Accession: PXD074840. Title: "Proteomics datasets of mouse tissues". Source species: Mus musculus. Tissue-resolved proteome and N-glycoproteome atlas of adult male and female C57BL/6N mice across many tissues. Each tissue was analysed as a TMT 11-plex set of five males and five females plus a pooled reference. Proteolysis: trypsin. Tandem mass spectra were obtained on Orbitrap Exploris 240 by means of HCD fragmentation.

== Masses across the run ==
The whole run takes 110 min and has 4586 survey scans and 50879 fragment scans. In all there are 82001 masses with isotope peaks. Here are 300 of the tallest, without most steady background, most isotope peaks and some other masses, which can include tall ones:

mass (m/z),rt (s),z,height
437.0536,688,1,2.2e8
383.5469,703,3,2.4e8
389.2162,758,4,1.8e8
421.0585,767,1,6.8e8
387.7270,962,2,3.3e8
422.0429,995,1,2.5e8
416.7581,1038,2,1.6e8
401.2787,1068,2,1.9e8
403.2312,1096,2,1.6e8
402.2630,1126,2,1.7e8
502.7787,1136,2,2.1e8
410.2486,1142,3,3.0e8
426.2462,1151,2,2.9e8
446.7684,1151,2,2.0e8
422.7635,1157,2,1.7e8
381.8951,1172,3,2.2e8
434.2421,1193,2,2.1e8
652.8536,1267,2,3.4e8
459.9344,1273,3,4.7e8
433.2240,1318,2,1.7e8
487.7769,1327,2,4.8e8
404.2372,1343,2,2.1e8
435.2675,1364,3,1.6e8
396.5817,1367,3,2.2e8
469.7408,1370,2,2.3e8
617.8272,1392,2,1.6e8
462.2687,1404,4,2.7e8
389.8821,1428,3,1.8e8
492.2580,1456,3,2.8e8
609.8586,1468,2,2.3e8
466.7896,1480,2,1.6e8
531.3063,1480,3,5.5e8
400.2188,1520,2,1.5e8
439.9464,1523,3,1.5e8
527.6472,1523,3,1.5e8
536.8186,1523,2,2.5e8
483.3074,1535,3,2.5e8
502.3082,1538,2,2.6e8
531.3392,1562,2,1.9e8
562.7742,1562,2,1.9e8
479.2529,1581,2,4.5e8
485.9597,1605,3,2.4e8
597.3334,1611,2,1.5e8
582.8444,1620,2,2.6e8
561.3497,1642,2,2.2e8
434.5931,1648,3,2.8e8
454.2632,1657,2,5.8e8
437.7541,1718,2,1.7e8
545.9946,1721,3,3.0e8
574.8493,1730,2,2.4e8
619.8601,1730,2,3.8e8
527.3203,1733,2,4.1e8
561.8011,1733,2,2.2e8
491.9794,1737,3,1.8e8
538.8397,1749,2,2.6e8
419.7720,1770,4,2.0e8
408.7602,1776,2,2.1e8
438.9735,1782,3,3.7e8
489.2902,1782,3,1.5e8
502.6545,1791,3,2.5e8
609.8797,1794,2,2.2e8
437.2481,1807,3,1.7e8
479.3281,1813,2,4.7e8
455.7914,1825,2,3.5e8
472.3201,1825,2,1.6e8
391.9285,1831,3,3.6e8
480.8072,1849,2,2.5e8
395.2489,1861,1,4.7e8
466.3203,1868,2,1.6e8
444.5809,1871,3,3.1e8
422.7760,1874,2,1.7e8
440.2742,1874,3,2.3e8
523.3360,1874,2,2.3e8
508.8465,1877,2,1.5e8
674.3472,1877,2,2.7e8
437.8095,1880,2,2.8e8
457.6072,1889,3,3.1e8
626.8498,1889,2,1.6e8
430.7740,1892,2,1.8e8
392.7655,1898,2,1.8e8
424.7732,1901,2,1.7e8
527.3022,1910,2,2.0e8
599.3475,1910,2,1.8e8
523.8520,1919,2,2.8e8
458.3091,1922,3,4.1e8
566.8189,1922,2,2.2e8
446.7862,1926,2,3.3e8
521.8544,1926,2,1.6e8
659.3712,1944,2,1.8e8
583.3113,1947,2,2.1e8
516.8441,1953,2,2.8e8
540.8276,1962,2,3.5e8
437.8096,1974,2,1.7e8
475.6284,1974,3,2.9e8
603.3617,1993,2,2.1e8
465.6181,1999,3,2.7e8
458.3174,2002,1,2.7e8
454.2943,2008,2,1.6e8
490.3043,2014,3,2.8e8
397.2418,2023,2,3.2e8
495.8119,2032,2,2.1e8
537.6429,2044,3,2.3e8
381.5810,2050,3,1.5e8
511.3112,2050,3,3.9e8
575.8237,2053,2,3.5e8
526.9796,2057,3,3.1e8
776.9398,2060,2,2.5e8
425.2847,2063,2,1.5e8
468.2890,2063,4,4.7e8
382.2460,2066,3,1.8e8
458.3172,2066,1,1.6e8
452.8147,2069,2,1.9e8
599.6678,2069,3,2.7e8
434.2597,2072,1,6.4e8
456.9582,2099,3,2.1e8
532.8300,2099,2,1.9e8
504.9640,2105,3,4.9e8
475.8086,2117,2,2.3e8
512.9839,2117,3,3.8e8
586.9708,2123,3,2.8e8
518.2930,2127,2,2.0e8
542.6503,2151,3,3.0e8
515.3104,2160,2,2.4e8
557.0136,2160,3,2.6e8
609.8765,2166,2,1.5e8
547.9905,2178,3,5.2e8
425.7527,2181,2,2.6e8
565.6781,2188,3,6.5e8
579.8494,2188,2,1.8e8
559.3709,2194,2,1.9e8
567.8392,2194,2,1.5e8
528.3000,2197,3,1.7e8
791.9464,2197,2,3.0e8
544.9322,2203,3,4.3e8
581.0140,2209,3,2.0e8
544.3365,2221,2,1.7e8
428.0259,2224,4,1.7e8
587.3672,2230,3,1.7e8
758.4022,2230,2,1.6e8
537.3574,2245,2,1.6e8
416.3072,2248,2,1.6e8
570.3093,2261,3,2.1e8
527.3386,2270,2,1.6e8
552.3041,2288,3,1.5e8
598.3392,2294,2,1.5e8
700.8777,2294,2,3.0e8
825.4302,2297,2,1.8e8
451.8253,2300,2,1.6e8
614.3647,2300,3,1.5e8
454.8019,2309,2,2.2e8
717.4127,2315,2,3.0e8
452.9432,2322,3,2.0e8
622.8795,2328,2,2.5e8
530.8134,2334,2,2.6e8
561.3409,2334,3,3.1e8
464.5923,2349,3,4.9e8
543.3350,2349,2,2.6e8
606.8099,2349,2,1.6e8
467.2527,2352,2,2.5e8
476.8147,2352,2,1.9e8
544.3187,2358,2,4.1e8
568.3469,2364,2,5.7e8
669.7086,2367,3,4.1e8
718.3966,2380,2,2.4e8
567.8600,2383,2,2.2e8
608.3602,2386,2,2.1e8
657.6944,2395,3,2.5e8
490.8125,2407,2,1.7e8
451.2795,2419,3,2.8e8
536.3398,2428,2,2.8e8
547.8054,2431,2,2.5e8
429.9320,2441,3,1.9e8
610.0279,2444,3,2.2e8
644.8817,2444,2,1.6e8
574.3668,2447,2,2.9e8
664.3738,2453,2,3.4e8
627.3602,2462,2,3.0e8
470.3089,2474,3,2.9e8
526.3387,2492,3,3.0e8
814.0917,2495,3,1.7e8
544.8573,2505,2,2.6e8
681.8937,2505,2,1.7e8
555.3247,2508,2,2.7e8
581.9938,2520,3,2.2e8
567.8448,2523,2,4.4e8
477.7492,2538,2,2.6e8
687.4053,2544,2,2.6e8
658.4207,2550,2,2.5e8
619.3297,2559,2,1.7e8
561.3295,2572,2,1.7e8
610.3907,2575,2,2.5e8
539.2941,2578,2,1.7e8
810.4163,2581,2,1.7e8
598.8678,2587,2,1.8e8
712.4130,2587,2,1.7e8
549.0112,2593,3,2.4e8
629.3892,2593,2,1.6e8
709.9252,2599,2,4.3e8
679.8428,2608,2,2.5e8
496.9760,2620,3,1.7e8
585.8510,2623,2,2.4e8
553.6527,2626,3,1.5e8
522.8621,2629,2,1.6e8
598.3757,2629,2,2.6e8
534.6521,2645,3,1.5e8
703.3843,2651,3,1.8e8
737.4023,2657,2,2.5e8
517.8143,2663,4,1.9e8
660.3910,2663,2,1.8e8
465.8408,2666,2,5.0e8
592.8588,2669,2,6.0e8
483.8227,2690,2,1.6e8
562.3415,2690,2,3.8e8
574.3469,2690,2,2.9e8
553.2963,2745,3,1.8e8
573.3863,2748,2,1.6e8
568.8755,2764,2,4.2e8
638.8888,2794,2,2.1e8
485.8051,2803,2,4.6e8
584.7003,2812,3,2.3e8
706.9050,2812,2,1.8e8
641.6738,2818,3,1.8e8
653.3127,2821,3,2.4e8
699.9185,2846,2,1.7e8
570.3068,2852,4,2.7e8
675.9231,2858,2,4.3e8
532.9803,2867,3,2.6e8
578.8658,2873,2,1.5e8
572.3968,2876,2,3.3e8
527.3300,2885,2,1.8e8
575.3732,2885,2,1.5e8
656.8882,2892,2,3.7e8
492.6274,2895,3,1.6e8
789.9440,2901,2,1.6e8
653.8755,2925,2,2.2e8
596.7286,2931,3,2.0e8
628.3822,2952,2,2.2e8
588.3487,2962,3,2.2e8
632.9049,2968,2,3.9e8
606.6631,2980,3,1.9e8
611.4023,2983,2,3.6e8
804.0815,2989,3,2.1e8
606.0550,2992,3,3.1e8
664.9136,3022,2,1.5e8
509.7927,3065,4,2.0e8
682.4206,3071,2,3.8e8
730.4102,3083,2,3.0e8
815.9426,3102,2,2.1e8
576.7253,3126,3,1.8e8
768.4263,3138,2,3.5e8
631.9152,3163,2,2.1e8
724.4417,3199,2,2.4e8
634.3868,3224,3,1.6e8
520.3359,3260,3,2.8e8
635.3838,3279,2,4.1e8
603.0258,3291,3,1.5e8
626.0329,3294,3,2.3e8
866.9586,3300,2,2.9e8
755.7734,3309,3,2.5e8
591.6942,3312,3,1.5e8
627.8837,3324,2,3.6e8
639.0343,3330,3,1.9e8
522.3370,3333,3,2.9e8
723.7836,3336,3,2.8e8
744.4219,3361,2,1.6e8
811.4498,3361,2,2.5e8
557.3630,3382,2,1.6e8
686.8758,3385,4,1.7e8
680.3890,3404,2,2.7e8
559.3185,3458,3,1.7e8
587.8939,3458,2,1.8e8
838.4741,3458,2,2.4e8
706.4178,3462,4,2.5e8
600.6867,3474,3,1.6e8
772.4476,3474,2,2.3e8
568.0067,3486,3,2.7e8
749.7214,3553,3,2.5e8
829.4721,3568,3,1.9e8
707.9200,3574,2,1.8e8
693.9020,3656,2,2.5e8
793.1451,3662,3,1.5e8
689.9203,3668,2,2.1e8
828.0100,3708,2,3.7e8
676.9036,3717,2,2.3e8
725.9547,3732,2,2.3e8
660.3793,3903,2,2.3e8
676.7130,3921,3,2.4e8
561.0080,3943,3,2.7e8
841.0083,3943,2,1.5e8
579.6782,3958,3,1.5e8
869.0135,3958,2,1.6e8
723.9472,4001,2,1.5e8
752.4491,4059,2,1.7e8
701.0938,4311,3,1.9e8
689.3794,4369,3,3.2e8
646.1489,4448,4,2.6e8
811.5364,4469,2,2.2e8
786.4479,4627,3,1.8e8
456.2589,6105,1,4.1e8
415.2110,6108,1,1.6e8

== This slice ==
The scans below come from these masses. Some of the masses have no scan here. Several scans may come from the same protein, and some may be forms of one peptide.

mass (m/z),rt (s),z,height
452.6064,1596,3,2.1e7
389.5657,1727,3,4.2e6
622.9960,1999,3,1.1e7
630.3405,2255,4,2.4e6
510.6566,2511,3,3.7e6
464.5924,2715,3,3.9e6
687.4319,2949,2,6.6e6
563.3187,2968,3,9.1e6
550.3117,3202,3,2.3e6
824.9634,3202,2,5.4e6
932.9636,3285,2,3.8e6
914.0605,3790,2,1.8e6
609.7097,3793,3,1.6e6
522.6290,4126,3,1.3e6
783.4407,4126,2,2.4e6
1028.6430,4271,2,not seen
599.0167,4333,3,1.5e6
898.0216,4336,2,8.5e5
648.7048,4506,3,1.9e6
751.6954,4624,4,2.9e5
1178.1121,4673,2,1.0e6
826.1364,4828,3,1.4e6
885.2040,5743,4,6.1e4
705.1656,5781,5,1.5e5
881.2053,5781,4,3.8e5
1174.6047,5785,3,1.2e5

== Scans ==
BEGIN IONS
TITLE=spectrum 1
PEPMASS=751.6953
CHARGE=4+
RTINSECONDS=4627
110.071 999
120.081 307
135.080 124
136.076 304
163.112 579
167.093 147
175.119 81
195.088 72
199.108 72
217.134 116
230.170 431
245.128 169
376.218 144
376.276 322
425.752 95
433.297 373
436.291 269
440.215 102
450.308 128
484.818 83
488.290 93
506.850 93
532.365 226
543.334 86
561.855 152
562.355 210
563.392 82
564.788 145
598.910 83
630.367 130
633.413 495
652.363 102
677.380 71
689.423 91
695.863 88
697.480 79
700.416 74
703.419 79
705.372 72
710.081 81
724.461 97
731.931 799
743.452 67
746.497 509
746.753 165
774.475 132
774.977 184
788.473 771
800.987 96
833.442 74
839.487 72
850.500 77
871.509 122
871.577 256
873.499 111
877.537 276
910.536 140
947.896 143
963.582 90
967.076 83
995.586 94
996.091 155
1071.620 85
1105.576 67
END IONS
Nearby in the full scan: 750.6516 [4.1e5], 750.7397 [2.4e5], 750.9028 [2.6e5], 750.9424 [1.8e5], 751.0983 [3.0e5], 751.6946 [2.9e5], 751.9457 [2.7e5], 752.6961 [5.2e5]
Peptide call: [TMT6plex]-GLK[TMT6plex]NPPGPWGLPFIGHMLTVGK[TMT6plex]
Reliability: 0.99
Marked peaks: 110.07 immonium H; 120.08 immonium F; 167.09 int GH-CO; 195.09 int GH; 217.13 int PF-CO; 230.17 cleaved tag; 245.13 int PF; 376.28 y1; 433.30 y2; 436.29 b4 2+; 484.82 b5 2+; 532.37 y3; 561.86 b7 2+; 562.36 b7 2+ 13C; 633.41 y4; 703.42 b9 2+; 731.93 b10 2+; 746.50 y5; 788.47 b11 2+; 871.58 b4; 877.54 y6; 910.54 b13 2+; 967.08 b14 2+; 995.59 b15 2+; 996.09 b15 2+ 13C; 1071.62 y8

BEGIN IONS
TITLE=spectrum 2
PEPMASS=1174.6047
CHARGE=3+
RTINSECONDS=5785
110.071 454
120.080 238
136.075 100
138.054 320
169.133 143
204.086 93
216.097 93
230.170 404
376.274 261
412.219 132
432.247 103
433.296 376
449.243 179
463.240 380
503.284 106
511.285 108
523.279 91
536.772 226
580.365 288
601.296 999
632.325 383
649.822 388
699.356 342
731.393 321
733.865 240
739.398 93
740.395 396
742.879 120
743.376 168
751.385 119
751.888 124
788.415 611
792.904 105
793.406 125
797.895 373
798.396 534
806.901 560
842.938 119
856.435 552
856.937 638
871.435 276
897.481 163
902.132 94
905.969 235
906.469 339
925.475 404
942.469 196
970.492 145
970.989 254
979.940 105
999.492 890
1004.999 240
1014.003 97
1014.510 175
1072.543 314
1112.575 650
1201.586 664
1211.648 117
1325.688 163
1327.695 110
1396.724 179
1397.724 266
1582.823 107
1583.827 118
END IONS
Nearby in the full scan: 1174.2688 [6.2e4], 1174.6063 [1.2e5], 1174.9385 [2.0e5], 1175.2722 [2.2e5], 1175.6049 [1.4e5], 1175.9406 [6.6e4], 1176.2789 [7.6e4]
Peptide call: [TMT6plex]-AMAEVGHFEPVSQVVESVANVIGAMC[Carbamidomethyl]FGK[TMT6plex]
Reliability: 0.99
Marked peaks: 110.07 immonium H; 120.08 immonium F; 216.10 int SQ; 230.17 cleaved tag; 376.27 y1; 412.22 int PVSQ; 432.25 b2; 433.30 y2; 463.24 b7 2+; 503.28 b3; 511.29 int PVSQV; 536.77 b8 2+; 580.37 y3; 601.30 b9 2+; 632.33 b4; 649.82 b10 2+; 699.36 b11 2+; 731.39 b5; 733.87 b12-H2O 2+; 740.40 y4; 742.88 b12 2+; 743.38 b12 2+ 13C; 788.42 b6; 797.90 b13-H2O 2+; 798.40 b13-H2O 2+ 13C; 806.90 b13 2+; 856.44 b14 2+; 856.94 b14 2+ 13C; 871.44 y5; 897.48 a7; 905.97 b15 2+; 906.47 b15 2+ 13C; 925.48 b7; 942.47 y6; 970.49 b16 2+; 970.99 b16 2+ 13C; 999.49 y7; 1005.00 b17-H2O 2+; 1014.00 b17 2+; 1014.51 b17 2+ 13C; 1072.54 b8; 1112.58 y8; 1201.59 b9; 1211.65 y9; 1325.69 y10; 1396.72 y11; 1397.72 y11 13C; 1582.82 y13; 1583.83 y13 13C

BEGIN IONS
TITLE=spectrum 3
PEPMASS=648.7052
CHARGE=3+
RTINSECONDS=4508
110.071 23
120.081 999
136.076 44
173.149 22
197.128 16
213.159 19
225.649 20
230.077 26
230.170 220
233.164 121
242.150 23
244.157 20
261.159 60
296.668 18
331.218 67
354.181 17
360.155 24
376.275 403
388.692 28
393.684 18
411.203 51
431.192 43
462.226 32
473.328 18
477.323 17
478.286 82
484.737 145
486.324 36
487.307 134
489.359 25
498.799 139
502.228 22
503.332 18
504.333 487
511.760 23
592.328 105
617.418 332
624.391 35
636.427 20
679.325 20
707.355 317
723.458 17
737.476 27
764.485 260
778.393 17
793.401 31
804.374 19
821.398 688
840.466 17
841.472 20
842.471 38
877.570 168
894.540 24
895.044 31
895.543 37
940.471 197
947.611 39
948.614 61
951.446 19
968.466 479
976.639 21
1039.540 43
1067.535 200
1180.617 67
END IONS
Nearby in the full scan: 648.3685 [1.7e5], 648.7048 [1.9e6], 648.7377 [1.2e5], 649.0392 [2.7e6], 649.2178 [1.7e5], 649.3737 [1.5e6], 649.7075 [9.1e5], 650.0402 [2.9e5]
Peptide call: [TMT6plex]-TFNDNFVLFLQK[TMT6plex]
Reliability: 0.99
Marked peaks: 120.08 immonium F; 213.16 int VL; 230.08 int ND; 230.17 cleaved tag; 233.16 int LF-CO; 242.15 int LQ; 244.16 y2-NH3 2+; 261.16 int LF; 331.22 b1; 376.28 y1; 478.29 b2; 486.32 y2-H2O; 487.31 y2-NH3; 504.33 y2; 592.33 b3; 617.42 y3; 707.36 b4; 764.49 y4; 793.40 a5; 804.37 b5-NH3; 821.40 b5; 877.57 y5; 940.47 a6; 951.45 b6-NH3; 968.47 b6; 976.64 y6; 1039.54 a7; 1067.54 b7; 1180.62 b8

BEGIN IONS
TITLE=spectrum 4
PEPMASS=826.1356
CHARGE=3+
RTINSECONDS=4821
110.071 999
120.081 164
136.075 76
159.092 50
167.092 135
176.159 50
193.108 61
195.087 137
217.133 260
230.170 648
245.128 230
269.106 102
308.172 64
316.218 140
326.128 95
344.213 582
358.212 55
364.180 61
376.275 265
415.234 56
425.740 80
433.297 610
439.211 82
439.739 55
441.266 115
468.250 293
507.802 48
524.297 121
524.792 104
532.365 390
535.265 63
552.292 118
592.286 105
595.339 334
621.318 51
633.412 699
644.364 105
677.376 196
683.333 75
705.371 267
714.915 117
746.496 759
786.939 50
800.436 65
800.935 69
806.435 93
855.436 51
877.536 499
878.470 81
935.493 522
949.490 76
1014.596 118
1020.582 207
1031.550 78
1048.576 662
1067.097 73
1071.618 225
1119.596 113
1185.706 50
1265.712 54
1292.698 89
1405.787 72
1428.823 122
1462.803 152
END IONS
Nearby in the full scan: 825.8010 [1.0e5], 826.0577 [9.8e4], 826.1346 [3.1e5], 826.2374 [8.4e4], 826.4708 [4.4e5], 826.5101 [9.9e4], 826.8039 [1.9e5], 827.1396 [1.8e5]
Relative to scan 1, the neutral mass is about 527.37 Da lighter. Recurring here: scan 1's y1, y2, y3, y4, y5, y6 and y8. Shifted by that mass: scan 1's b4 to 344.21 (b1 here).
Peptide call: [TMT6plex]-NPPGPWGLPFIGHMLTVGK[TMT6plex]
Reliability: 0.99
Marked peaks: 110.07 immonium H; 120.08 immonium F; 159.09 immonium W; 167.09 int GH-CO; 195.09 int GH; 217.13 int PF-CO; 230.17 cleaved tag; 245.13 int PF; 269.11 int HM; 308.17 int IGH; 316.22 a1; 326.13 int GHM; 344.21 b1; 358.21 int LPF; 376.28 y1; 415.23 int GLPF; 433.30 y2; 439.21 int IGHM; 441.27 b2; 507.80 y7 2+; 532.37 y3; 535.27 int PPGPW; 552.29 int PFIGH; 592.29 int PPGPWG; 595.34 b4; 633.41 y4; 683.33 int PFIGHM; 714.92 y11 2+; 746.50 y5; 800.44 b13 2+; 800.94 b13 2+ 13C; 877.54 y6; 878.47 b6; 935.49 b7; 1014.60 y7; 1020.58 a8; 1031.55 b8-NH3; 1048.58 b8; 1067.10 y18 2+; 1071.62 y8; 1292.70 b10; 1405.79 b11; 1428.82 y11; 1462.80 b12

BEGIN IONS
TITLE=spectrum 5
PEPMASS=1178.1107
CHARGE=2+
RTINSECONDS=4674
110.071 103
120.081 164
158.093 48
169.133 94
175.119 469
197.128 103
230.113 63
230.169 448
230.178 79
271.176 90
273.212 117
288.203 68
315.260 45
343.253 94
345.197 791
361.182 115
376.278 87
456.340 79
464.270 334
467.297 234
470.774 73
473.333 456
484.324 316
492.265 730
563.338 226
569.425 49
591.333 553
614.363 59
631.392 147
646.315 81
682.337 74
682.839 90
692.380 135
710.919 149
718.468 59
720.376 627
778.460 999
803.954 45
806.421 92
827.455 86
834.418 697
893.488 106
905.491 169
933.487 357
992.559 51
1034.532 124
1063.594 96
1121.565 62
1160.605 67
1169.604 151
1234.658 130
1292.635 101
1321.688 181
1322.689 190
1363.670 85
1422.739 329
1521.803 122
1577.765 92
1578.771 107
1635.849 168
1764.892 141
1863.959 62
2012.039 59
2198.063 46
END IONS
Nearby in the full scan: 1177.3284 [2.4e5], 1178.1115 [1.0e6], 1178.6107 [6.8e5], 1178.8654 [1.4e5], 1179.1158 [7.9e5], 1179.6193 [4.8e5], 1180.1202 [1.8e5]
Peptide call: [TMT6plex]-DFVENVTSGNAVDFFPVLR
Reliability: 0.99
Marked peaks: 120.08 immonium F; 158.09 y1-NH3; 169.13 int PV-CO; 175.12 y1; 197.13 int PV; 230.17 cleaved tag; 271.18 y2-NH3; 288.20 y2; 345.20 b1; 464.27 a2; 467.30 y4-NH3; 484.32 y4; 492.27 b2; 563.34 a3; 591.33 b3; 614.36 y5-NH3; 631.39 y5; 692.38 a4; 720.38 b4; 778.46 y6; 806.42 a5; 834.42 b5; 893.49 y7; 905.49 a6; 933.49 b6; 992.56 y8; 1034.53 b7; 1063.59 y9; 1121.57 b8; 1160.61 y10-NH3; 1169.60 prec-NH3 2+; 1234.66 y11; 1292.64 b10; 1321.69 y12; 1322.69 y12 13C; 1363.67 b11; 1422.74 y13; 1521.80 y14; 1577.77 b13; 1578.77 b13 13C; 1635.85 y15; 1764.89 y16; 1863.96 y17

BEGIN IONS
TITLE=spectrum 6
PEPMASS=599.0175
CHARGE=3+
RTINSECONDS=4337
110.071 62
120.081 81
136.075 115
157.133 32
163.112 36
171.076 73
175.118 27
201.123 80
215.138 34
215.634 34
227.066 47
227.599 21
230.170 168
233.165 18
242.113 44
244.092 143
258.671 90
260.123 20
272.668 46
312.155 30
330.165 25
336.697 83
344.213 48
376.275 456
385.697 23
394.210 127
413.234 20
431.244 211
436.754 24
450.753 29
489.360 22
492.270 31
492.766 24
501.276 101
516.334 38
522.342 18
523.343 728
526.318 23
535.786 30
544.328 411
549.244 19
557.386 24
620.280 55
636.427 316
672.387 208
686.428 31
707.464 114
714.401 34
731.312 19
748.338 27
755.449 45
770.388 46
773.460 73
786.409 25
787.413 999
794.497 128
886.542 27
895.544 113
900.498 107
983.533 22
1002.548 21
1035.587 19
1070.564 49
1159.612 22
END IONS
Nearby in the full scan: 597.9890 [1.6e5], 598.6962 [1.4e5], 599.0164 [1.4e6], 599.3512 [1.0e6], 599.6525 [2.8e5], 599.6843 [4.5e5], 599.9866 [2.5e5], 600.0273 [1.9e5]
Peptide call: [TMT6plex]-NSIQDITSALFK[TMT6plex]
Reliability: 0.99
Marked peaks: 120.08 immonium F; 201.12 int SI; 215.14 int IT; 230.17 cleaved tag; 242.11 int TSA-H2O; 244.09 int QD; 260.12 int TSA; 312.16 int DIT-H2O; 330.17 int DIT; 344.21 b1; 376.28 y1; 413.23 b2-H2O; 431.24 b2; 516.33 a3; 523.34 y2; 526.32 b3-H2O; 544.33 b3; 636.43 y3; 672.39 b4; 707.46 y4; 770.39 b5-NH3; 787.41 b5; 794.50 y5; 895.54 y6; 900.50 b6; 983.53 b7-H2O; 1070.56 b8-H2O; 1159.61 b9

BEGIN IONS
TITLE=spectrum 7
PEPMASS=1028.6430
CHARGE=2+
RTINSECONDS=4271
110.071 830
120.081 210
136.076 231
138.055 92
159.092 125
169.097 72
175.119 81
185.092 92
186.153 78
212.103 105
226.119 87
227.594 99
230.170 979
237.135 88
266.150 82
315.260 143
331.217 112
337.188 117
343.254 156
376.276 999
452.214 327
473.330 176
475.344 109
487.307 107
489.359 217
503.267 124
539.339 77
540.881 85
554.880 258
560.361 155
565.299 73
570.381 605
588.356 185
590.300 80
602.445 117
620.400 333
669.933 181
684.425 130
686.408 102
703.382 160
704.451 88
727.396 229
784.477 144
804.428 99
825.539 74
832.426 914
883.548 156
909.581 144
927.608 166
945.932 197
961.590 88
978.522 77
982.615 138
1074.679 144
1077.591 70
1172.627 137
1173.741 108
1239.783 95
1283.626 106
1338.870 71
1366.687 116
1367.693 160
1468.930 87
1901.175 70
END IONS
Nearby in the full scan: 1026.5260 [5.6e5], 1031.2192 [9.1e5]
Peptide call: [TMT6plex]-IGSTPVVVLSGLNTIK[TMT6plex]
Reliability: 0.99
Marked peaks: 230.17 cleaved tag; 315.26 a1; 343.25 b1; 376.28 y1; 487.31 b3; 489.36 y2; 560.36 a4; 588.36 b4; 704.45 y4; 784.48 b6; 883.55 b7; 961.59 y7; 982.62 b8; 1074.68 y8; 1173.74 y9; 1468.93 y12

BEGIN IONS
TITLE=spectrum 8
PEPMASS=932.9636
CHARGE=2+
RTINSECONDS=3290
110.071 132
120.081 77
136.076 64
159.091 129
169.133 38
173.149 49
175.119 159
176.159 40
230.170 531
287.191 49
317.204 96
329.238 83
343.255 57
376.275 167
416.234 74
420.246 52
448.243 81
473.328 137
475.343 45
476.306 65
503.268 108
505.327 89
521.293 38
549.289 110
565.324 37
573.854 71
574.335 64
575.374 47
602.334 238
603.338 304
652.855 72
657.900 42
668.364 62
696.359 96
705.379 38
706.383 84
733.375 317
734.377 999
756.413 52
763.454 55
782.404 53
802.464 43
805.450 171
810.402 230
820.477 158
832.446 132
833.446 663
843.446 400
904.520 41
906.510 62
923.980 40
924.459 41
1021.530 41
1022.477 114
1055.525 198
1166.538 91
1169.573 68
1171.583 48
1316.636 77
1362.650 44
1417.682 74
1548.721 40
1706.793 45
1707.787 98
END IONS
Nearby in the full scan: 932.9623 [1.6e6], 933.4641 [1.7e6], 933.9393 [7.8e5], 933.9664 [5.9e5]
Peptide call: [TMT6plex]-SMTFNPDSGPVWAAR
Reliability: 0.99
Marked peaks: 120.08 immonium F; 159.09 immonium W; 175.12 y1; 230.17 cleaved tag; 317.20 b1; 420.25 a2; 448.24 b2; 503.27 y4; 521.29 a3; 549.29 b3; 602.33 y5; 668.36 a4; 696.36 b4; 756.41 y7; 782.40 a5; 810.40 b5; 843.45 y8; 924.46 prec-NH3 2+; 1022.48 b7; 1055.53 y10; 1166.54 b9; 1169.57 y11; 1316.64 y12; 1362.65 b11; 1417.68 y13; 1548.72 b12

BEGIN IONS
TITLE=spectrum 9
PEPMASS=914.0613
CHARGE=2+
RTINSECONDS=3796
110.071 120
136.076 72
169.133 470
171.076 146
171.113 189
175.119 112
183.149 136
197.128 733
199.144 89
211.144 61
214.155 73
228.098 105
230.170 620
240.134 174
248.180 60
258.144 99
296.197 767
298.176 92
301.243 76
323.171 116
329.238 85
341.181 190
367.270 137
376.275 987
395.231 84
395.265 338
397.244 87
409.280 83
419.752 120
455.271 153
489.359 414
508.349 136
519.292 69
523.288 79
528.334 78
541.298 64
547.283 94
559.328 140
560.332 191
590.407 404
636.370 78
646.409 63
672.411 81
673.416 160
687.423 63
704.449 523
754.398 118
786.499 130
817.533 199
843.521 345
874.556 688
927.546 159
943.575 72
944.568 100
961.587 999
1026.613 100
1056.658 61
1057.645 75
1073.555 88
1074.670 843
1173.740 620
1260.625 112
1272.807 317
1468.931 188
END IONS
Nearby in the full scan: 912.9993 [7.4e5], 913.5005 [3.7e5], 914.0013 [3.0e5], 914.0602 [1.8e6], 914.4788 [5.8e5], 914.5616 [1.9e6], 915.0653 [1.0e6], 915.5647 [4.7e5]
Against scan 7, the neutral mass is about 229.16 Da lighter. Recurring here: scan 7's y1, y2, y4, y7, y8, y9 and y12. Moved by the same mass: scan 7's b3 to 258.14.
Peptide call: IGSTPVVVLSGLNTIK[TMT6plex]
Reliability: 0.99
Marked peaks: 169.13 int PV-CO; 171.11 b2; 197.13 int PV; 199.14 int VV; 230.17 cleaved tag; 240.13 b3-H2O; 258.14 b3; 296.20 int PVV; 298.18 int TPV; 341.18 b4-H2O; 376.28 y1; 395.27 int PVVV; 397.24 int TPVV; 489.36 y2; 508.35 int PVVVL; 590.41 y3; 636.37 b7-H2O; 687.42 y4-NH3; 704.45 y4; 817.53 y5; 874.56 y6; 943.58 y7-H2O; 944.57 y7-NH3; 961.59 y7; 1056.66 y8-H2O; 1057.65 y8-NH3; 1074.67 y8; 1173.74 y9; 1272.81 y10; 1468.93 y12

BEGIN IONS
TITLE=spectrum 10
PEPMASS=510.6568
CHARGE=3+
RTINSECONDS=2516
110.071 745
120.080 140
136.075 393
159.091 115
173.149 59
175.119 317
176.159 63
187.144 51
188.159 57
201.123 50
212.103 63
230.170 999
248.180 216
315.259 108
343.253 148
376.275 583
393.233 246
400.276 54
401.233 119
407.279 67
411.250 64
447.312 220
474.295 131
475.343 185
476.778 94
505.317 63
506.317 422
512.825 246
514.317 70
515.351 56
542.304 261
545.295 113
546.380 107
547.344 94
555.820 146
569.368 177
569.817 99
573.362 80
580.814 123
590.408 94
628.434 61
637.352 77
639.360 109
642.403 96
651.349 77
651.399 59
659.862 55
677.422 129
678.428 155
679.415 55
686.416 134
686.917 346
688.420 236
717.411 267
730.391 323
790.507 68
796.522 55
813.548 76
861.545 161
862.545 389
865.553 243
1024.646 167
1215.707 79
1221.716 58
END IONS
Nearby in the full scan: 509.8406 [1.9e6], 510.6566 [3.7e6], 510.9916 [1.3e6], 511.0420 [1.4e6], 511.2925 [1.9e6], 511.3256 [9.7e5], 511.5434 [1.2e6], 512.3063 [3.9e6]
Peptide call: [TMT6plex]-YLPNPALK[TMT6plex]R
Reliability: 0.95
Marked peaks: 136.08 immonium Y; 175.12 y1; 230.17 cleaved tag; 393.23 b1; 407.28 y5 2+; 506.32 b2; 512.83 y7 2+; 515.35 y2-NH3; 569.37 y8 2+; 628.43 y3-NH3; 678.43 b8 2+; 717.41 b4; 796.52 y5-NH3; 813.55 y5; 1024.65 y7

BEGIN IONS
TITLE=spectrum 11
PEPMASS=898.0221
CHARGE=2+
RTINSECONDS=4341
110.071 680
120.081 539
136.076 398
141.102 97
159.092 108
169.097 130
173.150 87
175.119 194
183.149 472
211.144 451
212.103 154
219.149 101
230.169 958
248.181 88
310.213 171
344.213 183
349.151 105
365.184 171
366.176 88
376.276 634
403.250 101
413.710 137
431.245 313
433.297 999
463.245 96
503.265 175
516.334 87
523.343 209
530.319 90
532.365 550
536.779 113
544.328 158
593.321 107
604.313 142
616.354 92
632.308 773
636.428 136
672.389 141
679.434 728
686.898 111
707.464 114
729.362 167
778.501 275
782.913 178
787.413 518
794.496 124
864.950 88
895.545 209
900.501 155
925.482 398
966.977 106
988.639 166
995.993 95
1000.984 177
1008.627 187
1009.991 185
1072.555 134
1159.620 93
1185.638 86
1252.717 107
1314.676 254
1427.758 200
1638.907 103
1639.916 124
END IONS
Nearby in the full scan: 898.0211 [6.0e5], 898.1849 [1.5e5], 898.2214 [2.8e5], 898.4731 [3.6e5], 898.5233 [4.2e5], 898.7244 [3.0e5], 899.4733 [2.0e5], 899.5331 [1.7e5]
The same neutral mass as scan 6, at another charge and at about the same time. Recurring here: scan 6's b6, b9, y1, y2, y3, y4, y5 and y6.
Peptide call: [TMT6plex]-NSIQDITSALFK[TMT6plex]
Reliability: 0.99
Marked peaks: 120.08 immonium F; 230.17 cleaved tag; 344.21 b1; 376.28 y1; 403.25 a2; 431.25 b2; 516.33 a3; 523.34 y2; 544.33 b3; 636.43 y3; 672.39 b4; 707.46 y4; 787.41 b5; 794.50 y5; 895.55 y6; 900.50 b6; 1008.63 y7; 1159.62 b9

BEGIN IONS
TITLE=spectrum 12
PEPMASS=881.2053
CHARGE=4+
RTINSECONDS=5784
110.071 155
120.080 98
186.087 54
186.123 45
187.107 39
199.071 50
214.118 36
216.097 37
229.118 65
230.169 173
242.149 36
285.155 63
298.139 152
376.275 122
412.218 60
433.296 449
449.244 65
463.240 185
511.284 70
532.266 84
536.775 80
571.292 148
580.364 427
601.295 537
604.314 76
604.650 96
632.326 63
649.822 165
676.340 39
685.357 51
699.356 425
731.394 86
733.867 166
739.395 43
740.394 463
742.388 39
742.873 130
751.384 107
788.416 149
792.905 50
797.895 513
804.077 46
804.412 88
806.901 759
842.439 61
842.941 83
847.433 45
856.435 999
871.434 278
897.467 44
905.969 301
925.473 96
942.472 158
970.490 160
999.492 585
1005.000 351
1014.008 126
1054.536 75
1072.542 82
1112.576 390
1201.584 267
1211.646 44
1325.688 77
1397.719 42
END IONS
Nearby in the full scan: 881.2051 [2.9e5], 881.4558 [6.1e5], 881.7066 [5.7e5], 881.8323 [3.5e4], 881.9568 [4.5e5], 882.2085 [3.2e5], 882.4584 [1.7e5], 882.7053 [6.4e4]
The same neutral mass as scan 2, at another charge and at about the same time. Recurring here: scan 2's y3, y4, y5, y6, y7, y8, y9 and y10.
Peptide call: [TMT6plex]-AMAEVGHFEPVSQVVESVANVIGAMC[Carbamidomethyl]FGK[TMT6plex]
Reliability: 0.99
Marked peaks: 110.07 immonium H; 120.08 immonium F; 186.09 int AN; 186.12 int NV-CO; 187.11 int VS; 214.12 int NV; 216.10 int SQ; 229.12 int EV; 230.17 cleaved tag; 242.15 int IGA; 285.16 int VAN; 376.28 y1; 412.22 int PVSQ; 433.30 y2; 463.24 b7 2+; 511.28 int PVSQV; 536.78 b8 2+; 580.36 y3; 601.30 b9 2+; 632.33 b4; 649.82 b10 2+; 699.36 b11 2+; 731.39 b5; 733.87 b12-H2O 2+; 740.39 y4; 742.87 b12 2+; 788.42 b6; 797.90 b13-H2O 2+; 806.90 b13 2+; 847.43 b14-H2O 2+; 856.44 b14 2+; 871.43 y5; 905.97 b15 2+; 925.47 b7; 942.47 y6; 970.49 b16 2+; 999.49 y7; 1005.00 b17-H2O 2+; 1014.01 b17 2+; 1054.54 b8-H2O; 1072.54 b8; 1112.58 y8; 1201.58 b9; 1211.65 y9; 1325.69 y10

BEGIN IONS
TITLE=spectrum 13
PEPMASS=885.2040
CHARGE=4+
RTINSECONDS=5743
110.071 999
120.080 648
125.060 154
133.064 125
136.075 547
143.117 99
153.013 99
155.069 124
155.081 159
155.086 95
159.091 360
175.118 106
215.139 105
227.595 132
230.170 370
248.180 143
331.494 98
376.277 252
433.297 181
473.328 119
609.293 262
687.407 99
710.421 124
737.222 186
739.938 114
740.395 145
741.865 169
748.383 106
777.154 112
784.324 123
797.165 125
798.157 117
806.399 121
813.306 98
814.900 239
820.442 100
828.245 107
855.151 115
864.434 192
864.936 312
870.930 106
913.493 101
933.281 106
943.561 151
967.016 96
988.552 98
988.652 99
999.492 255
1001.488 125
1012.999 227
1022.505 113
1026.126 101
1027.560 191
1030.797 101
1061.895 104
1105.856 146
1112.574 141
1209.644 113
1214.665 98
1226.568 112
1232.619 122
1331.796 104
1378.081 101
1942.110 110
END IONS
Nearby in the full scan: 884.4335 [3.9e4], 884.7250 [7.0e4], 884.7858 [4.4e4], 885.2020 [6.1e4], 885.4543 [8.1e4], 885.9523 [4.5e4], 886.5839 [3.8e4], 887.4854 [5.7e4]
Compared with scan 2, this peptide measures about 15.99 Da heavier. The peaks in common include that scan's y1, y2, y4, y7 and y8. Moved by the same mass, divided by the ion's charge: scan 2's b9 2+ to 609.29, b13 2+ to 814.90, b14 2+ to 864.43.
Peptide call: [TMT6plex]-AM[Oxidation]AEVGHFEPVSQVVESVANVIGAMC[Carbamidomethyl]FGK[TMT6plex]
Reliability: 0.90
Marked peaks: 110.07 immonium H; 120.08 immonium F; 230.17 cleaved tag; 376.28 y1; 433.30 y2; 609.29 b9 2+; 740.40 y4; 741.87 b12-H2O 2+; 814.90 b13 2+; 864.43 b14 2+; 864.94 b14 2+ 13C; 999.49 y7; 1013.00 b17-H2O 2+; 1112.57 y8

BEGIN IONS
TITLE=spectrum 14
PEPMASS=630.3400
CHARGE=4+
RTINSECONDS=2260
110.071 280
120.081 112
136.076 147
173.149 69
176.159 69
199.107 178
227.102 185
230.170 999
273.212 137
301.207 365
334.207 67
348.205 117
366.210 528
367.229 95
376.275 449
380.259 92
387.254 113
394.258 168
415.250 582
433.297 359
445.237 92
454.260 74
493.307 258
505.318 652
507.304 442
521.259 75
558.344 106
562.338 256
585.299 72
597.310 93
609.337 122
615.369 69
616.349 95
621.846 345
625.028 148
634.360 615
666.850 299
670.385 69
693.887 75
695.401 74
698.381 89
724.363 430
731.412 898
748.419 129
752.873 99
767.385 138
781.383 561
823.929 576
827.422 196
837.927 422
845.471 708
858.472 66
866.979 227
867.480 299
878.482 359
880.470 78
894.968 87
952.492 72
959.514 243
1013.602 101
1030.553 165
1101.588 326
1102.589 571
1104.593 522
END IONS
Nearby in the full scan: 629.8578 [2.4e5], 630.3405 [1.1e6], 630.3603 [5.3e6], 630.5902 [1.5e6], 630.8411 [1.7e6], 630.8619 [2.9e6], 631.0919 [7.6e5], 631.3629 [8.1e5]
Peptide call: [TMT6plex]-HSENYK[TMT6plex]DN[Deamidated]GGLIPEEK[TMT6plex]
Reliability: 0.99
Marked peaks: 110.07 immonium H; 136.08 immonium Y; 230.17 cleaved tag; 366.21 y4 2+; 367.23 b1; 376.28 y1; 454.26 b2; 505.32 y2; 521.26 b10 3+; 609.34 b6 2+; 616.35 y3-H2O; 634.36 y3; 666.85 b7 2+; 724.36 b8 2+; 731.41 y4; 752.87 b9 2+; 781.38 b10 2+; 837.93 b11 2+; 959.51 y13-H2O 2+

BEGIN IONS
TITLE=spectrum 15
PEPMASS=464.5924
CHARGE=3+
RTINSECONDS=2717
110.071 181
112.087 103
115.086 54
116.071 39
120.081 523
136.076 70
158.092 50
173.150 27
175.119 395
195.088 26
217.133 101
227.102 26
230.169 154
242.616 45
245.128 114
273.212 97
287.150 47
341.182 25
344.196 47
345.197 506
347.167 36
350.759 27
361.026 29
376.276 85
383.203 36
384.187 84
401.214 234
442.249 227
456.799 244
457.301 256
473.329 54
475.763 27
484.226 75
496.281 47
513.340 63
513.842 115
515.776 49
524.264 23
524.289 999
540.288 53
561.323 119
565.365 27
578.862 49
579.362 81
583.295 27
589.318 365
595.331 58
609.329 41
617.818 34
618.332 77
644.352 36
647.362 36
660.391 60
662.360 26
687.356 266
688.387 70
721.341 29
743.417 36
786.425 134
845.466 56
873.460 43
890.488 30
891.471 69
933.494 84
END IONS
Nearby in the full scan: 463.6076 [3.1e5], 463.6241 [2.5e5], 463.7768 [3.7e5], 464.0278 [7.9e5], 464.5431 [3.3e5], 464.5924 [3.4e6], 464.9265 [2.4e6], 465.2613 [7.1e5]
Peptide call: [TMT6plex]-DPFVFRPER
Reliability: 0.99
Marked peaks: 112.09 immonium R-NH3; 120.08 immonium F; 158.09 y1-NH3; 175.12 y1; 217.13 int PF-CO; 227.10 int PE; 230.17 cleaved tag; 245.13 int PF; 344.20 int PFV; 345.20 b1; 383.20 y3-H2O; 384.19 y3-NH3; 401.21 y3; 442.25 b2; 475.76 y7 2+; 496.28 b6 2+; 515.78 y8-NH3 2+; 524.29 y8 2+; 540.29 y4-NH3; 561.32 a3; 589.32 b3; 609.33 b8 2+; 647.36 int PFVFR; 660.39 a4; 687.36 y5-NH3; 688.39 b4; 786.43 y6-NH3; 933.49 y7-NH3

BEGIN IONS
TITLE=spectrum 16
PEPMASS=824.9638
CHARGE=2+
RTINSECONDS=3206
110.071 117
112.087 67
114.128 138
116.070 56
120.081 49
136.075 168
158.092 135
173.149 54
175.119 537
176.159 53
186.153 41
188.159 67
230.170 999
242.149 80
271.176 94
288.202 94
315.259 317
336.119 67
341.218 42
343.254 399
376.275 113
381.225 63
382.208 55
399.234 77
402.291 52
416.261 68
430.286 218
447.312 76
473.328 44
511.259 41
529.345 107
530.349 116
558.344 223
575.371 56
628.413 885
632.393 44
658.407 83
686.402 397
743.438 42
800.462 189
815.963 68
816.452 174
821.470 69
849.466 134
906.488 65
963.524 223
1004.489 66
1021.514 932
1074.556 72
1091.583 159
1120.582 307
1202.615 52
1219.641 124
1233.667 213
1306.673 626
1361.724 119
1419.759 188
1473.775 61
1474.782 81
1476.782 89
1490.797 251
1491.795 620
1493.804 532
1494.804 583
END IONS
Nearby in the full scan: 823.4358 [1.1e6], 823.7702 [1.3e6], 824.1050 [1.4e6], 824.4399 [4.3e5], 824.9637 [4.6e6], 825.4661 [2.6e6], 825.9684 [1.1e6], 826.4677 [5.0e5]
Peptide call: [TMT6plex]-LSQQYGDVLQIR
Reliability: 0.99
Marked peaks: 112.09 immonium R-NH3; 136.08 immonium Y; 158.09 y1-NH3; 175.12 y1; 230.17 cleaved tag; 242.15 int LQ; 271.18 y2-NH3; 288.20 y2; 315.26 a1; 336.12 int YGD; 341.22 int VLQ; 343.25 b1; 399.23 y3-NH3; 402.29 a2; 416.26 y3; 430.29 b2; 529.35 y4; 530.35 a3; 558.34 b3; 628.41 y5; 658.41 a4; 686.40 b4; 743.44 y6; 800.46 y7; 815.96 prec-H2O 2+; 816.45 prec-NH3 2+; 821.47 a5; 849.47 b5; 906.49 b6; 963.52 y8; 1004.49 b7-NH3; 1021.51 b7; 1074.56 y9-NH3; 1091.58 y9; 1120.58 b8; 1202.62 y10-NH3; 1219.64 y10; 1233.67 b9; 1306.67 y11; 1361.72 b10

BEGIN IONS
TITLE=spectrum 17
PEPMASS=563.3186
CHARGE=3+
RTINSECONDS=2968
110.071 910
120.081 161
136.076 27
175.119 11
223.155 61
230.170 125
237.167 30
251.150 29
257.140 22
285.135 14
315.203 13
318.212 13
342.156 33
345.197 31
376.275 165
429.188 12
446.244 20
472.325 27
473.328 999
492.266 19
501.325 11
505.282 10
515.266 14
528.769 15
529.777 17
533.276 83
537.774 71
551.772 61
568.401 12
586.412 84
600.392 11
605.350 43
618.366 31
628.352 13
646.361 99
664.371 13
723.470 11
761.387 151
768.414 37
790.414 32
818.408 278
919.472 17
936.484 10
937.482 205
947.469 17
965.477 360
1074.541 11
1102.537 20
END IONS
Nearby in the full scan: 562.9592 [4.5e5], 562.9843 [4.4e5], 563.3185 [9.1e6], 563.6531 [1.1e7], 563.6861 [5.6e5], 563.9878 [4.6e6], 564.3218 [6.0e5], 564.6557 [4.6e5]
Peptide call: [TMT6plex]-DTSLN[Deamidated]GFHIPK[TMT6plex]
Reliability: 0.99
Marked peaks: 110.07 immonium H; 120.08 immonium F; 223.16 int HI-CO; 230.17 cleaved tag; 237.17 y2 2+; 251.15 int HI; 257.14 int FH-CO; 285.14 int FH; 342.16 int GFH; 345.20 b1; 376.28 y1; 446.24 b2; 473.33 y2; 505.28 a3; 515.27 b3-H2O; 533.28 b3; 551.77 b8 2+; 568.40 y3-H2O; 586.41 y3; 618.37 a4; 628.35 b4-H2O; 646.36 b4; 723.47 y4; 761.39 b5; 790.41 a6; 818.41 b6; 937.48 a7; 947.47 b7-H2O; 965.48 b7; 1074.54 a8; 1102.54 b8

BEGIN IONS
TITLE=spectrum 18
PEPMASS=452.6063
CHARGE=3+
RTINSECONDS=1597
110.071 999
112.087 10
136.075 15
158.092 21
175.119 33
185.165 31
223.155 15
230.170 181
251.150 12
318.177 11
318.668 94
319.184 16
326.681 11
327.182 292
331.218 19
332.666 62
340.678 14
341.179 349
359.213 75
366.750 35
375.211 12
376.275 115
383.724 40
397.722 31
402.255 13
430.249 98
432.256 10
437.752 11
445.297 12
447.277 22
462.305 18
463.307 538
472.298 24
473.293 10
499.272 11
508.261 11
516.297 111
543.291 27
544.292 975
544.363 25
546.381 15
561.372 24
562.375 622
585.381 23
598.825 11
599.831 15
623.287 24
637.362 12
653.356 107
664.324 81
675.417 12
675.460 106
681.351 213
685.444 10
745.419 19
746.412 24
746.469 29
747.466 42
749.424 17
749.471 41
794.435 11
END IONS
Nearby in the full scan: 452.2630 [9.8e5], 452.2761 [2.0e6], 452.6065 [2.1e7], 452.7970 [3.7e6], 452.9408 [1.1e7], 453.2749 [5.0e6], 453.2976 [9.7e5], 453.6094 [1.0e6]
Peptide call: [TMT6plex]-EANHLVSK[TMT6plex]
Reliability: 0.99
Marked peaks: 110.07 immonium H; 223.16 y2-H2O 2+; 230.17 cleaved tag; 251.15 int HL; 331.22 a1; 332.67 b4-NH3 2+; 341.18 b4 2+; 359.21 b1; 376.28 y1; 397.72 b5 2+; 402.26 a2; 430.25 b2; 445.30 y2-H2O; 463.31 y2; 516.30 a3; 544.29 b3; 544.36 y3-H2O; 562.38 y3; 653.36 a4; 664.32 b4-NH3; 675.46 y4; 681.35 b4; 794.44 b5

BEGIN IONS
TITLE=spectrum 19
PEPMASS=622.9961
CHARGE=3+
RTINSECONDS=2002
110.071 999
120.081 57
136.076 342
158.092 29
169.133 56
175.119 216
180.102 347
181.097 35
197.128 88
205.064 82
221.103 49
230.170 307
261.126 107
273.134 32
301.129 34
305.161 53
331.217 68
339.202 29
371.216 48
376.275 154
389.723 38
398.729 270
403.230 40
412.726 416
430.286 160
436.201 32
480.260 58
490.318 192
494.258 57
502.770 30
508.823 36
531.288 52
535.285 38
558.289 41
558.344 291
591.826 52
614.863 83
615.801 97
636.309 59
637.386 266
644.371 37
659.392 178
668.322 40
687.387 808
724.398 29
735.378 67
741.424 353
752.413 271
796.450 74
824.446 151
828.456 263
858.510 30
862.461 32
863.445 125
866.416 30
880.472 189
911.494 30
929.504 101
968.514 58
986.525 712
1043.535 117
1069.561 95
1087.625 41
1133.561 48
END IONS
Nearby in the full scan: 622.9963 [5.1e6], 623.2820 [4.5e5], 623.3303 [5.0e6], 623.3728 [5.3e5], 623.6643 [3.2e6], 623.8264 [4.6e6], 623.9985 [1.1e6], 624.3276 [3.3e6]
Peptide call: [TMT6plex]-TVQEHYQDFNK[TMT6plex]
Reliability: 0.99
Marked peaks: 110.07 immonium H; 120.08 immonium F; 136.08 immonium Y; 230.17 cleaved tag; 273.13 int HY-CO; 301.13 int HY; 331.22 b1; 376.28 y1; 412.73 b5 2+; 430.29 b2; 490.32 y2; 494.26 b6 2+; 558.29 b7 2+; 558.34 b3; 615.80 b8 2+; 637.39 y3; 659.39 a4; 687.39 b4; 752.41 y4; 796.45 a5; 824.45 b5; 862.46 y5-H2O; 863.45 y5-NH3; 880.47 y5; 1043.54 y6

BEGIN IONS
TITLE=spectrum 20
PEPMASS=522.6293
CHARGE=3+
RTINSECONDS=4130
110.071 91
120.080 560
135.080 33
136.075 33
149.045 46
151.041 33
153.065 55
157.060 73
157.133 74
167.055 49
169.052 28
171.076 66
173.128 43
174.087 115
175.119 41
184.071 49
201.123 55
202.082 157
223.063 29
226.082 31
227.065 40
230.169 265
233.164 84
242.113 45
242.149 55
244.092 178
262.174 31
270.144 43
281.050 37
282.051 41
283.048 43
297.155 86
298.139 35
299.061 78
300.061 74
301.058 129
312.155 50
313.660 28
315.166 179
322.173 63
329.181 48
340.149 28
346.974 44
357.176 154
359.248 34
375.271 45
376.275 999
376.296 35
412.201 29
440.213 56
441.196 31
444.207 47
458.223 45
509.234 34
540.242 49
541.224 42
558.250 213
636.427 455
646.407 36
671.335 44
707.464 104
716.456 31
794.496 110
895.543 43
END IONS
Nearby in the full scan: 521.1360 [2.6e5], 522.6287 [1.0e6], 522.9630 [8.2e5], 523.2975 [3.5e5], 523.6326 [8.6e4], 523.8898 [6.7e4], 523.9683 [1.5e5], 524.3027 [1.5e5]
Compared with scan 11, the neutral mass is about 229.16 Da lighter. Shared peaks include that scan's y1, y3, y4, y5 and y6. Moved by the same mass: scan 11's b2 to 202.08, b3 to 315.17, b5 to 558.25, b6 to 671.34.
Peptide call: NSIQDITSALFK[TMT6plex]
Reliability: 0.99
Marked peaks: 120.08 immonium F; 173.13 int SI-CO; 174.09 a2; 184.07 b2-H2O; 201.12 int SI; 202.08 b2; 230.17 cleaved tag; 242.15 int IQ; 244.09 int QD; 262.17 y2 2+; 297.16 b3-H2O; 298.14 b3-NH3; 315.17 b3; 329.18 int SIQ; 357.18 int IQD; 359.25 y1-NH3; 376.28 y1; 444.21 int SIQD; 458.22 int QDIT; 540.24 b5-H2O; 541.22 b5-NH3; 558.25 b5; 636.43 y3; 671.34 b6; 707.46 y4; 794.50 y5; 895.54 y6

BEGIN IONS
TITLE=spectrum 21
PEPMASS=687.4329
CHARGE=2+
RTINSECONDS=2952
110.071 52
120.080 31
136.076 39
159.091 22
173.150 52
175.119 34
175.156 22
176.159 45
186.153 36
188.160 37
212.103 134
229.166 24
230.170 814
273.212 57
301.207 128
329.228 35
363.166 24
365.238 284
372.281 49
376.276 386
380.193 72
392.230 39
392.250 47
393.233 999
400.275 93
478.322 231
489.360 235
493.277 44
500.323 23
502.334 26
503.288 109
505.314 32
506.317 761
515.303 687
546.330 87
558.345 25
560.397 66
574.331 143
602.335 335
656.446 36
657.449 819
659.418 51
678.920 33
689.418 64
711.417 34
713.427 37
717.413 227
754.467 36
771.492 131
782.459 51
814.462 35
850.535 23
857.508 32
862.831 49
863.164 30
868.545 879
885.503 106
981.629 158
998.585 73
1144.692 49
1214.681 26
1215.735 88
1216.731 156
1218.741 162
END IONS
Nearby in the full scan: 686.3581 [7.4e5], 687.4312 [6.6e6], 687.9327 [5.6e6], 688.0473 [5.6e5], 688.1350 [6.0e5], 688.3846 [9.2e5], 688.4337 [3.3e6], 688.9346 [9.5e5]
Compared with scan 10, this peptide measures about 156.10 Da lighter. Shared peaks include that scan's b1, b2 and b4. Shifted by that mass, divided by the ion's charge: scan 10's y5 to 657.45 (y4 here), y5 2+ to 329.23 (y4 2+ here), y7 to 868.55 (y6 here).
Peptide call: [TMT6plex]-YLPNPALK[TMT6plex]
Reliability: 0.99
Marked peaks: 136.08 immonium Y; 212.10 int PN; 230.17 cleaved tag; 329.23 y4 2+; 365.24 a1; 376.28 y1; 380.19 int PNPA; 393.23 b1; 478.32 a2; 489.36 y2; 493.28 int PNPAL; 506.32 b2; 560.40 y3; 657.45 y4; 678.92 prec-NH3 2+; 689.42 a4; 717.41 b4; 754.47 y5-NH3; 771.49 y5; 814.46 b5; 857.51 a6; 868.55 y6; 885.50 b6; 981.63 y7; 998.59 b7

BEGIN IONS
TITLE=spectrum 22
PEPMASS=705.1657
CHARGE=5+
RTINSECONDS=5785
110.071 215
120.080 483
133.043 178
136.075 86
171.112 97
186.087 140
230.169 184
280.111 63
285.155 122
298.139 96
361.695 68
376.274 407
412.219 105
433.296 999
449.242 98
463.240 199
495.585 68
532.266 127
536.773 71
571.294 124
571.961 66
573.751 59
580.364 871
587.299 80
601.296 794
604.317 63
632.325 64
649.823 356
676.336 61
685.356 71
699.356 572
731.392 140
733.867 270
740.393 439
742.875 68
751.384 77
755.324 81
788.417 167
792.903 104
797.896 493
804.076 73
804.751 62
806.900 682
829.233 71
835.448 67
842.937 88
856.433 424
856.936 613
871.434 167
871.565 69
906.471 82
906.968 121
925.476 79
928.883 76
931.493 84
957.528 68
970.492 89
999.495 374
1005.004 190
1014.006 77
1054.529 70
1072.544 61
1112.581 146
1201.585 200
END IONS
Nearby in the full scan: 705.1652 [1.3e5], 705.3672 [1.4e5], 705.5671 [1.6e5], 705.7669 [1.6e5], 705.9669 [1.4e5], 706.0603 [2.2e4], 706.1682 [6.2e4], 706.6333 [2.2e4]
Same neutral mass as scan 12, in a different charge state and at about the same time. The peaks in common include that scan's b17 2+, y1, y2, y3, y4, y5, y7 and y8.
Peptide call: [TMT6plex]-AMAEVGHFEPVSQVVESVANVIGAMC[Carbamidomethyl]FGK[TMT6plex]
Reliability: 0.99
Marked peaks: 110.07 immonium H; 120.08 immonium F; 133.04 immonium C(cam); 171.11 int VA; 186.09 int AN; 230.17 cleaved tag; 285.16 int VAN; 376.27 y1; 412.22 int PVSQ; 433.30 y2; 463.24 b7 2+; 536.77 b8 2+; 580.36 y3; 601.30 b9 2+; 632.33 b4; 649.82 b10 2+; 699.36 b11 2+; 731.39 b5; 733.87 b12-H2O 2+; 740.39 y4; 742.88 b12 2+; 788.42 b6; 797.90 b13-H2O 2+; 806.90 b13 2+; 856.43 b14 2+; 856.94 b14 2+ 13C; 871.43 y5; 925.48 b7; 970.49 b16 2+; 999.50 y7; 1005.00 b17-H2O 2+; 1014.01 b17 2+; 1054.53 b8-H2O; 1072.54 b8; 1112.58 y8; 1201.59 b9

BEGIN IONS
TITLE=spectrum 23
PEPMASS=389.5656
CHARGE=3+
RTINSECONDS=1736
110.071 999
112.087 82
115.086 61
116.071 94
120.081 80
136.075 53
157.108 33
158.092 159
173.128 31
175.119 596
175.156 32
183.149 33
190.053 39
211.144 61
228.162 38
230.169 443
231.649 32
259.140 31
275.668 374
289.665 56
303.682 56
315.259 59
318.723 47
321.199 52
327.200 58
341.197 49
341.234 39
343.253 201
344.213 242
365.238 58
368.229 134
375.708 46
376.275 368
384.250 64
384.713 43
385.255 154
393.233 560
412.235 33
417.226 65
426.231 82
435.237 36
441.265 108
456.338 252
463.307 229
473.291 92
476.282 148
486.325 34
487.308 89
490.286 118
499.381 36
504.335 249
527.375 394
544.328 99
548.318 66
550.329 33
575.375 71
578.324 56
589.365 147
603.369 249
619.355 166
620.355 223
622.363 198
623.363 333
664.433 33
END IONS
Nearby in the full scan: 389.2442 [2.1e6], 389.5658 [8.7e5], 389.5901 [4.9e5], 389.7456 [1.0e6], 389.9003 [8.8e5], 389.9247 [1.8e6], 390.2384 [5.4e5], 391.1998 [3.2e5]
Peptide call: [TMT6plex]-NPHLSLTR
Reliability: 0.95
Marked peaks: 110.07 immonium H; 112.09 immonium R-NH3; 157.11 y1-H2O; 158.09 y1-NH3; 175.12 y1; 230.17 cleaved tag; 259.14 y2-NH3; 289.67 b3 2+; 344.21 b1; 435.24 int PHLS; 441.27 b2; 476.28 y4; 548.32 int PHLSL; 550.33 a3; 578.32 b3; 589.37 y5

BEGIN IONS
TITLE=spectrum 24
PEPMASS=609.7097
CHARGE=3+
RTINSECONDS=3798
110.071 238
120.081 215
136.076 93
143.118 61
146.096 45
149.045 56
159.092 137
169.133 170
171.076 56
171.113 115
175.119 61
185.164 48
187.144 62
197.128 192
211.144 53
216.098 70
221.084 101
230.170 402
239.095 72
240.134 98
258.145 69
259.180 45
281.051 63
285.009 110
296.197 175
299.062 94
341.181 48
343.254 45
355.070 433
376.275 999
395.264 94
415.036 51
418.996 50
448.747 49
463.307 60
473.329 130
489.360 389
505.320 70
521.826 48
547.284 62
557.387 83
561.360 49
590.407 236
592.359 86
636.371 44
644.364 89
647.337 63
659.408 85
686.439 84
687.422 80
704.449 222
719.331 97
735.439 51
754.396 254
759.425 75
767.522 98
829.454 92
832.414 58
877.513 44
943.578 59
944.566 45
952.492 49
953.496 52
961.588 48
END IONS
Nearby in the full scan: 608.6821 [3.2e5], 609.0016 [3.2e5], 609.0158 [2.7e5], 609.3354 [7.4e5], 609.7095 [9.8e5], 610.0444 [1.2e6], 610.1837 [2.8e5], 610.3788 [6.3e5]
The same neutral mass as scan 9, in a different charge state and at about the same time. Recurring here: that scan's b2, b3, y1, y2, y3, y4 and y7.
Peptide call: IGSTPVVVLSGLNTIK[TMT6plex]
Reliability: 0.99
Marked peaks: 143.12 a2; 171.11 b2; 230.17 cleaved tag; 240.13 b3-H2O; 258.15 b3; 296.20 int PVV; 341.18 b4-H2O; 376.28 y1; 395.26 int PVVV; 489.36 y2; 590.41 y3; 636.37 b7-H2O; 686.44 y11 2+; 687.42 y4-NH3; 704.45 y4; 735.44 b8-H2O; 943.58 y7-H2O; 944.57 y7-NH3; 961.59 y7

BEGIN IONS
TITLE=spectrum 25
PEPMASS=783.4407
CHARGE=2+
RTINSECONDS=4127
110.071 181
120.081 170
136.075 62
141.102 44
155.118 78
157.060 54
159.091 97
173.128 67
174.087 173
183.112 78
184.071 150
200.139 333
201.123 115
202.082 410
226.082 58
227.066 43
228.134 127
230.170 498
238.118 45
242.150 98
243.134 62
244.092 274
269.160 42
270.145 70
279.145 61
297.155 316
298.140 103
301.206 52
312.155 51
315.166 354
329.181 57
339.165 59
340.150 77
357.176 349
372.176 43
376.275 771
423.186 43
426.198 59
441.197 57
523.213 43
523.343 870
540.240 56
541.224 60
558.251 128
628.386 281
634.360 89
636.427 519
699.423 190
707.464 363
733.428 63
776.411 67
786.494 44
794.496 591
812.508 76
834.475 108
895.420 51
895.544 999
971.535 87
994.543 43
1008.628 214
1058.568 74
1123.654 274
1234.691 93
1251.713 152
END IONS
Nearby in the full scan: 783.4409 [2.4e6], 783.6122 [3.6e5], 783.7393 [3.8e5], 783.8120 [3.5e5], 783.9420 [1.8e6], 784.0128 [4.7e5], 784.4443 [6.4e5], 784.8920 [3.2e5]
The same neutral mass as scan 20, at another charge and at about the same time. Shared peaks include scan 20's b2, b3, b5, y1, y3, y4, y5 and y6.
Peptide call: NSIQDITSALFK[TMT6plex]
Reliability: 0.99
Marked peaks: 120.08 immonium F; 173.13 int SI-CO; 174.09 a2; 183.11 int SI-H2O; 184.07 b2-H2O; 201.12 int SI; 202.08 b2; 230.17 cleaved tag; 242.15 int IQ; 244.09 int QD; 297.16 b3-H2O; 298.14 b3-NH3; 315.17 b3; 329.18 int SIQ; 357.18 int IQD; 376.28 y1; 426.20 b4-NH3; 523.34 y2; 540.24 b5-H2O; 541.22 b5-NH3; 558.25 b5; 636.43 y3; 707.46 y4; 794.50 y5; 895.54 y6; 1008.63 y7; 1123.65 y8; 1234.69 y9-NH3; 1251.71 y9

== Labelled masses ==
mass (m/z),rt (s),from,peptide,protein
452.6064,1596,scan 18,[TMT6plex]-EANHLVSK[TMT6plex],Cyp1a2
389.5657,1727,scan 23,[TMT6plex]-NPHLSLTR,Cyp1a2 (or a close relative)
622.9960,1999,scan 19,[TMT6plex]-TVQEHYQDFNK[TMT6plex],Cyp1a2
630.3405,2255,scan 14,[TMT6plex]-HSENYK[TMT6plex]DN[Deamidated]GGLIPEEK[TMT6plex],Cyp1a2
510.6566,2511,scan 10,[TMT6plex]-YLPNPALK[TMT6plex]R,Cyp1a2
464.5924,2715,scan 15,[TMT6plex]-DPFVFRPER,Cyp1a2
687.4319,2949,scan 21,[TMT6plex]-YLPNPALK[TMT6plex],Cyp1a2
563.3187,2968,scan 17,[TMT6plex]-DTSLN[Deamidated]GFHIPK[TMT6plex],Cyp1a2
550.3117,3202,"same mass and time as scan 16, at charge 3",[TMT6plex]-LSQQYGDVLQIR,Cyp1a2 (or a close relative)
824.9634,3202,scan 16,[TMT6plex]-LSQQYGDVLQIR,Cyp1a2 (or a close relative)
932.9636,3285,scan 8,[TMT6plex]-SMTFNPDSGPVWAAR,Cyp1a2 (or a close relative)
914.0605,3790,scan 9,IGSTPVVVLSGLNTIK[TMT6plex],Cyp1a2 (or a close relative)
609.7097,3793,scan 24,IGSTPVVVLSGLNTIK[TMT6plex],Cyp1a2 (or a close relative)
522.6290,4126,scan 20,NSIQDITSALFK[TMT6plex],Cyp1a2
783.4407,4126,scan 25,NSIQDITSALFK[TMT6plex],Cyp1a2
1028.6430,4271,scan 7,[TMT6plex]-IGSTPVVVLSGLNTIK[TMT6plex],Cyp1a2 (or a close relative)
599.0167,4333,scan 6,[TMT6plex]-NSIQDITSALFK[TMT6plex],Cyp1a2
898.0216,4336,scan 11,[TMT6plex]-NSIQDITSALFK[TMT6plex],Cyp1a2
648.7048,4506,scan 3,[TMT6plex]-TFNDNFVLFLQK[TMT6plex],Cyp1a2
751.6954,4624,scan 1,[TMT6plex]-GLK[TMT6plex]NPPGPWGLPFIGHMLTVGK[TMT6plex],Cyp1a2
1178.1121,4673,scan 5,[TMT6plex]-DFVENVTSGNAVDFFPVLR,Cyp1a2
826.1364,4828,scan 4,[TMT6plex]-NPPGPWGLPFIGHMLTVGK[TMT6plex],Cyp1a2
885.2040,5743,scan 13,[TMT6plex]-AM[Oxidation]AEVGHFEPVSQVVESVANVIGAMC[Carbamidomethyl]FGK[TMT6plex],Cyp1a2
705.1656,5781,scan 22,[TMT6plex]-AMAEVGHFEPVSQVVESVANVIGAMC[Carbamidomethyl]FGK[TMT6plex],Cyp1a2
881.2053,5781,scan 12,[TMT6plex]-AMAEVGHFEPVSQVVESVANVIGAMC[Carbamidomethyl]FGK[TMT6plex],Cyp1a2
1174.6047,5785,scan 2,[TMT6plex]-AMAEVGHFEPVSQVVESVANVIGAMC[Carbamidomethyl]FGK[TMT6plex],Cyp1a2

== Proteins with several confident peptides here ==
- Scans 1, 2, 3, 4, 5, 6, 7, 8, 9, 10, 11, 12, 13, 14, 15, 16, 17, 18, 19, 20, 21, 22, 23, 24 and 25: 17 peptides of Cytochrome P450 1A2 (Cyp1a2, P00186). These scans cover residues 37-94, 121-135, 167-174, 178-206, 224-251, 254-304, 391-401 and 421-429 of its 513 residues. 4 of the peptides could also come from a close relative.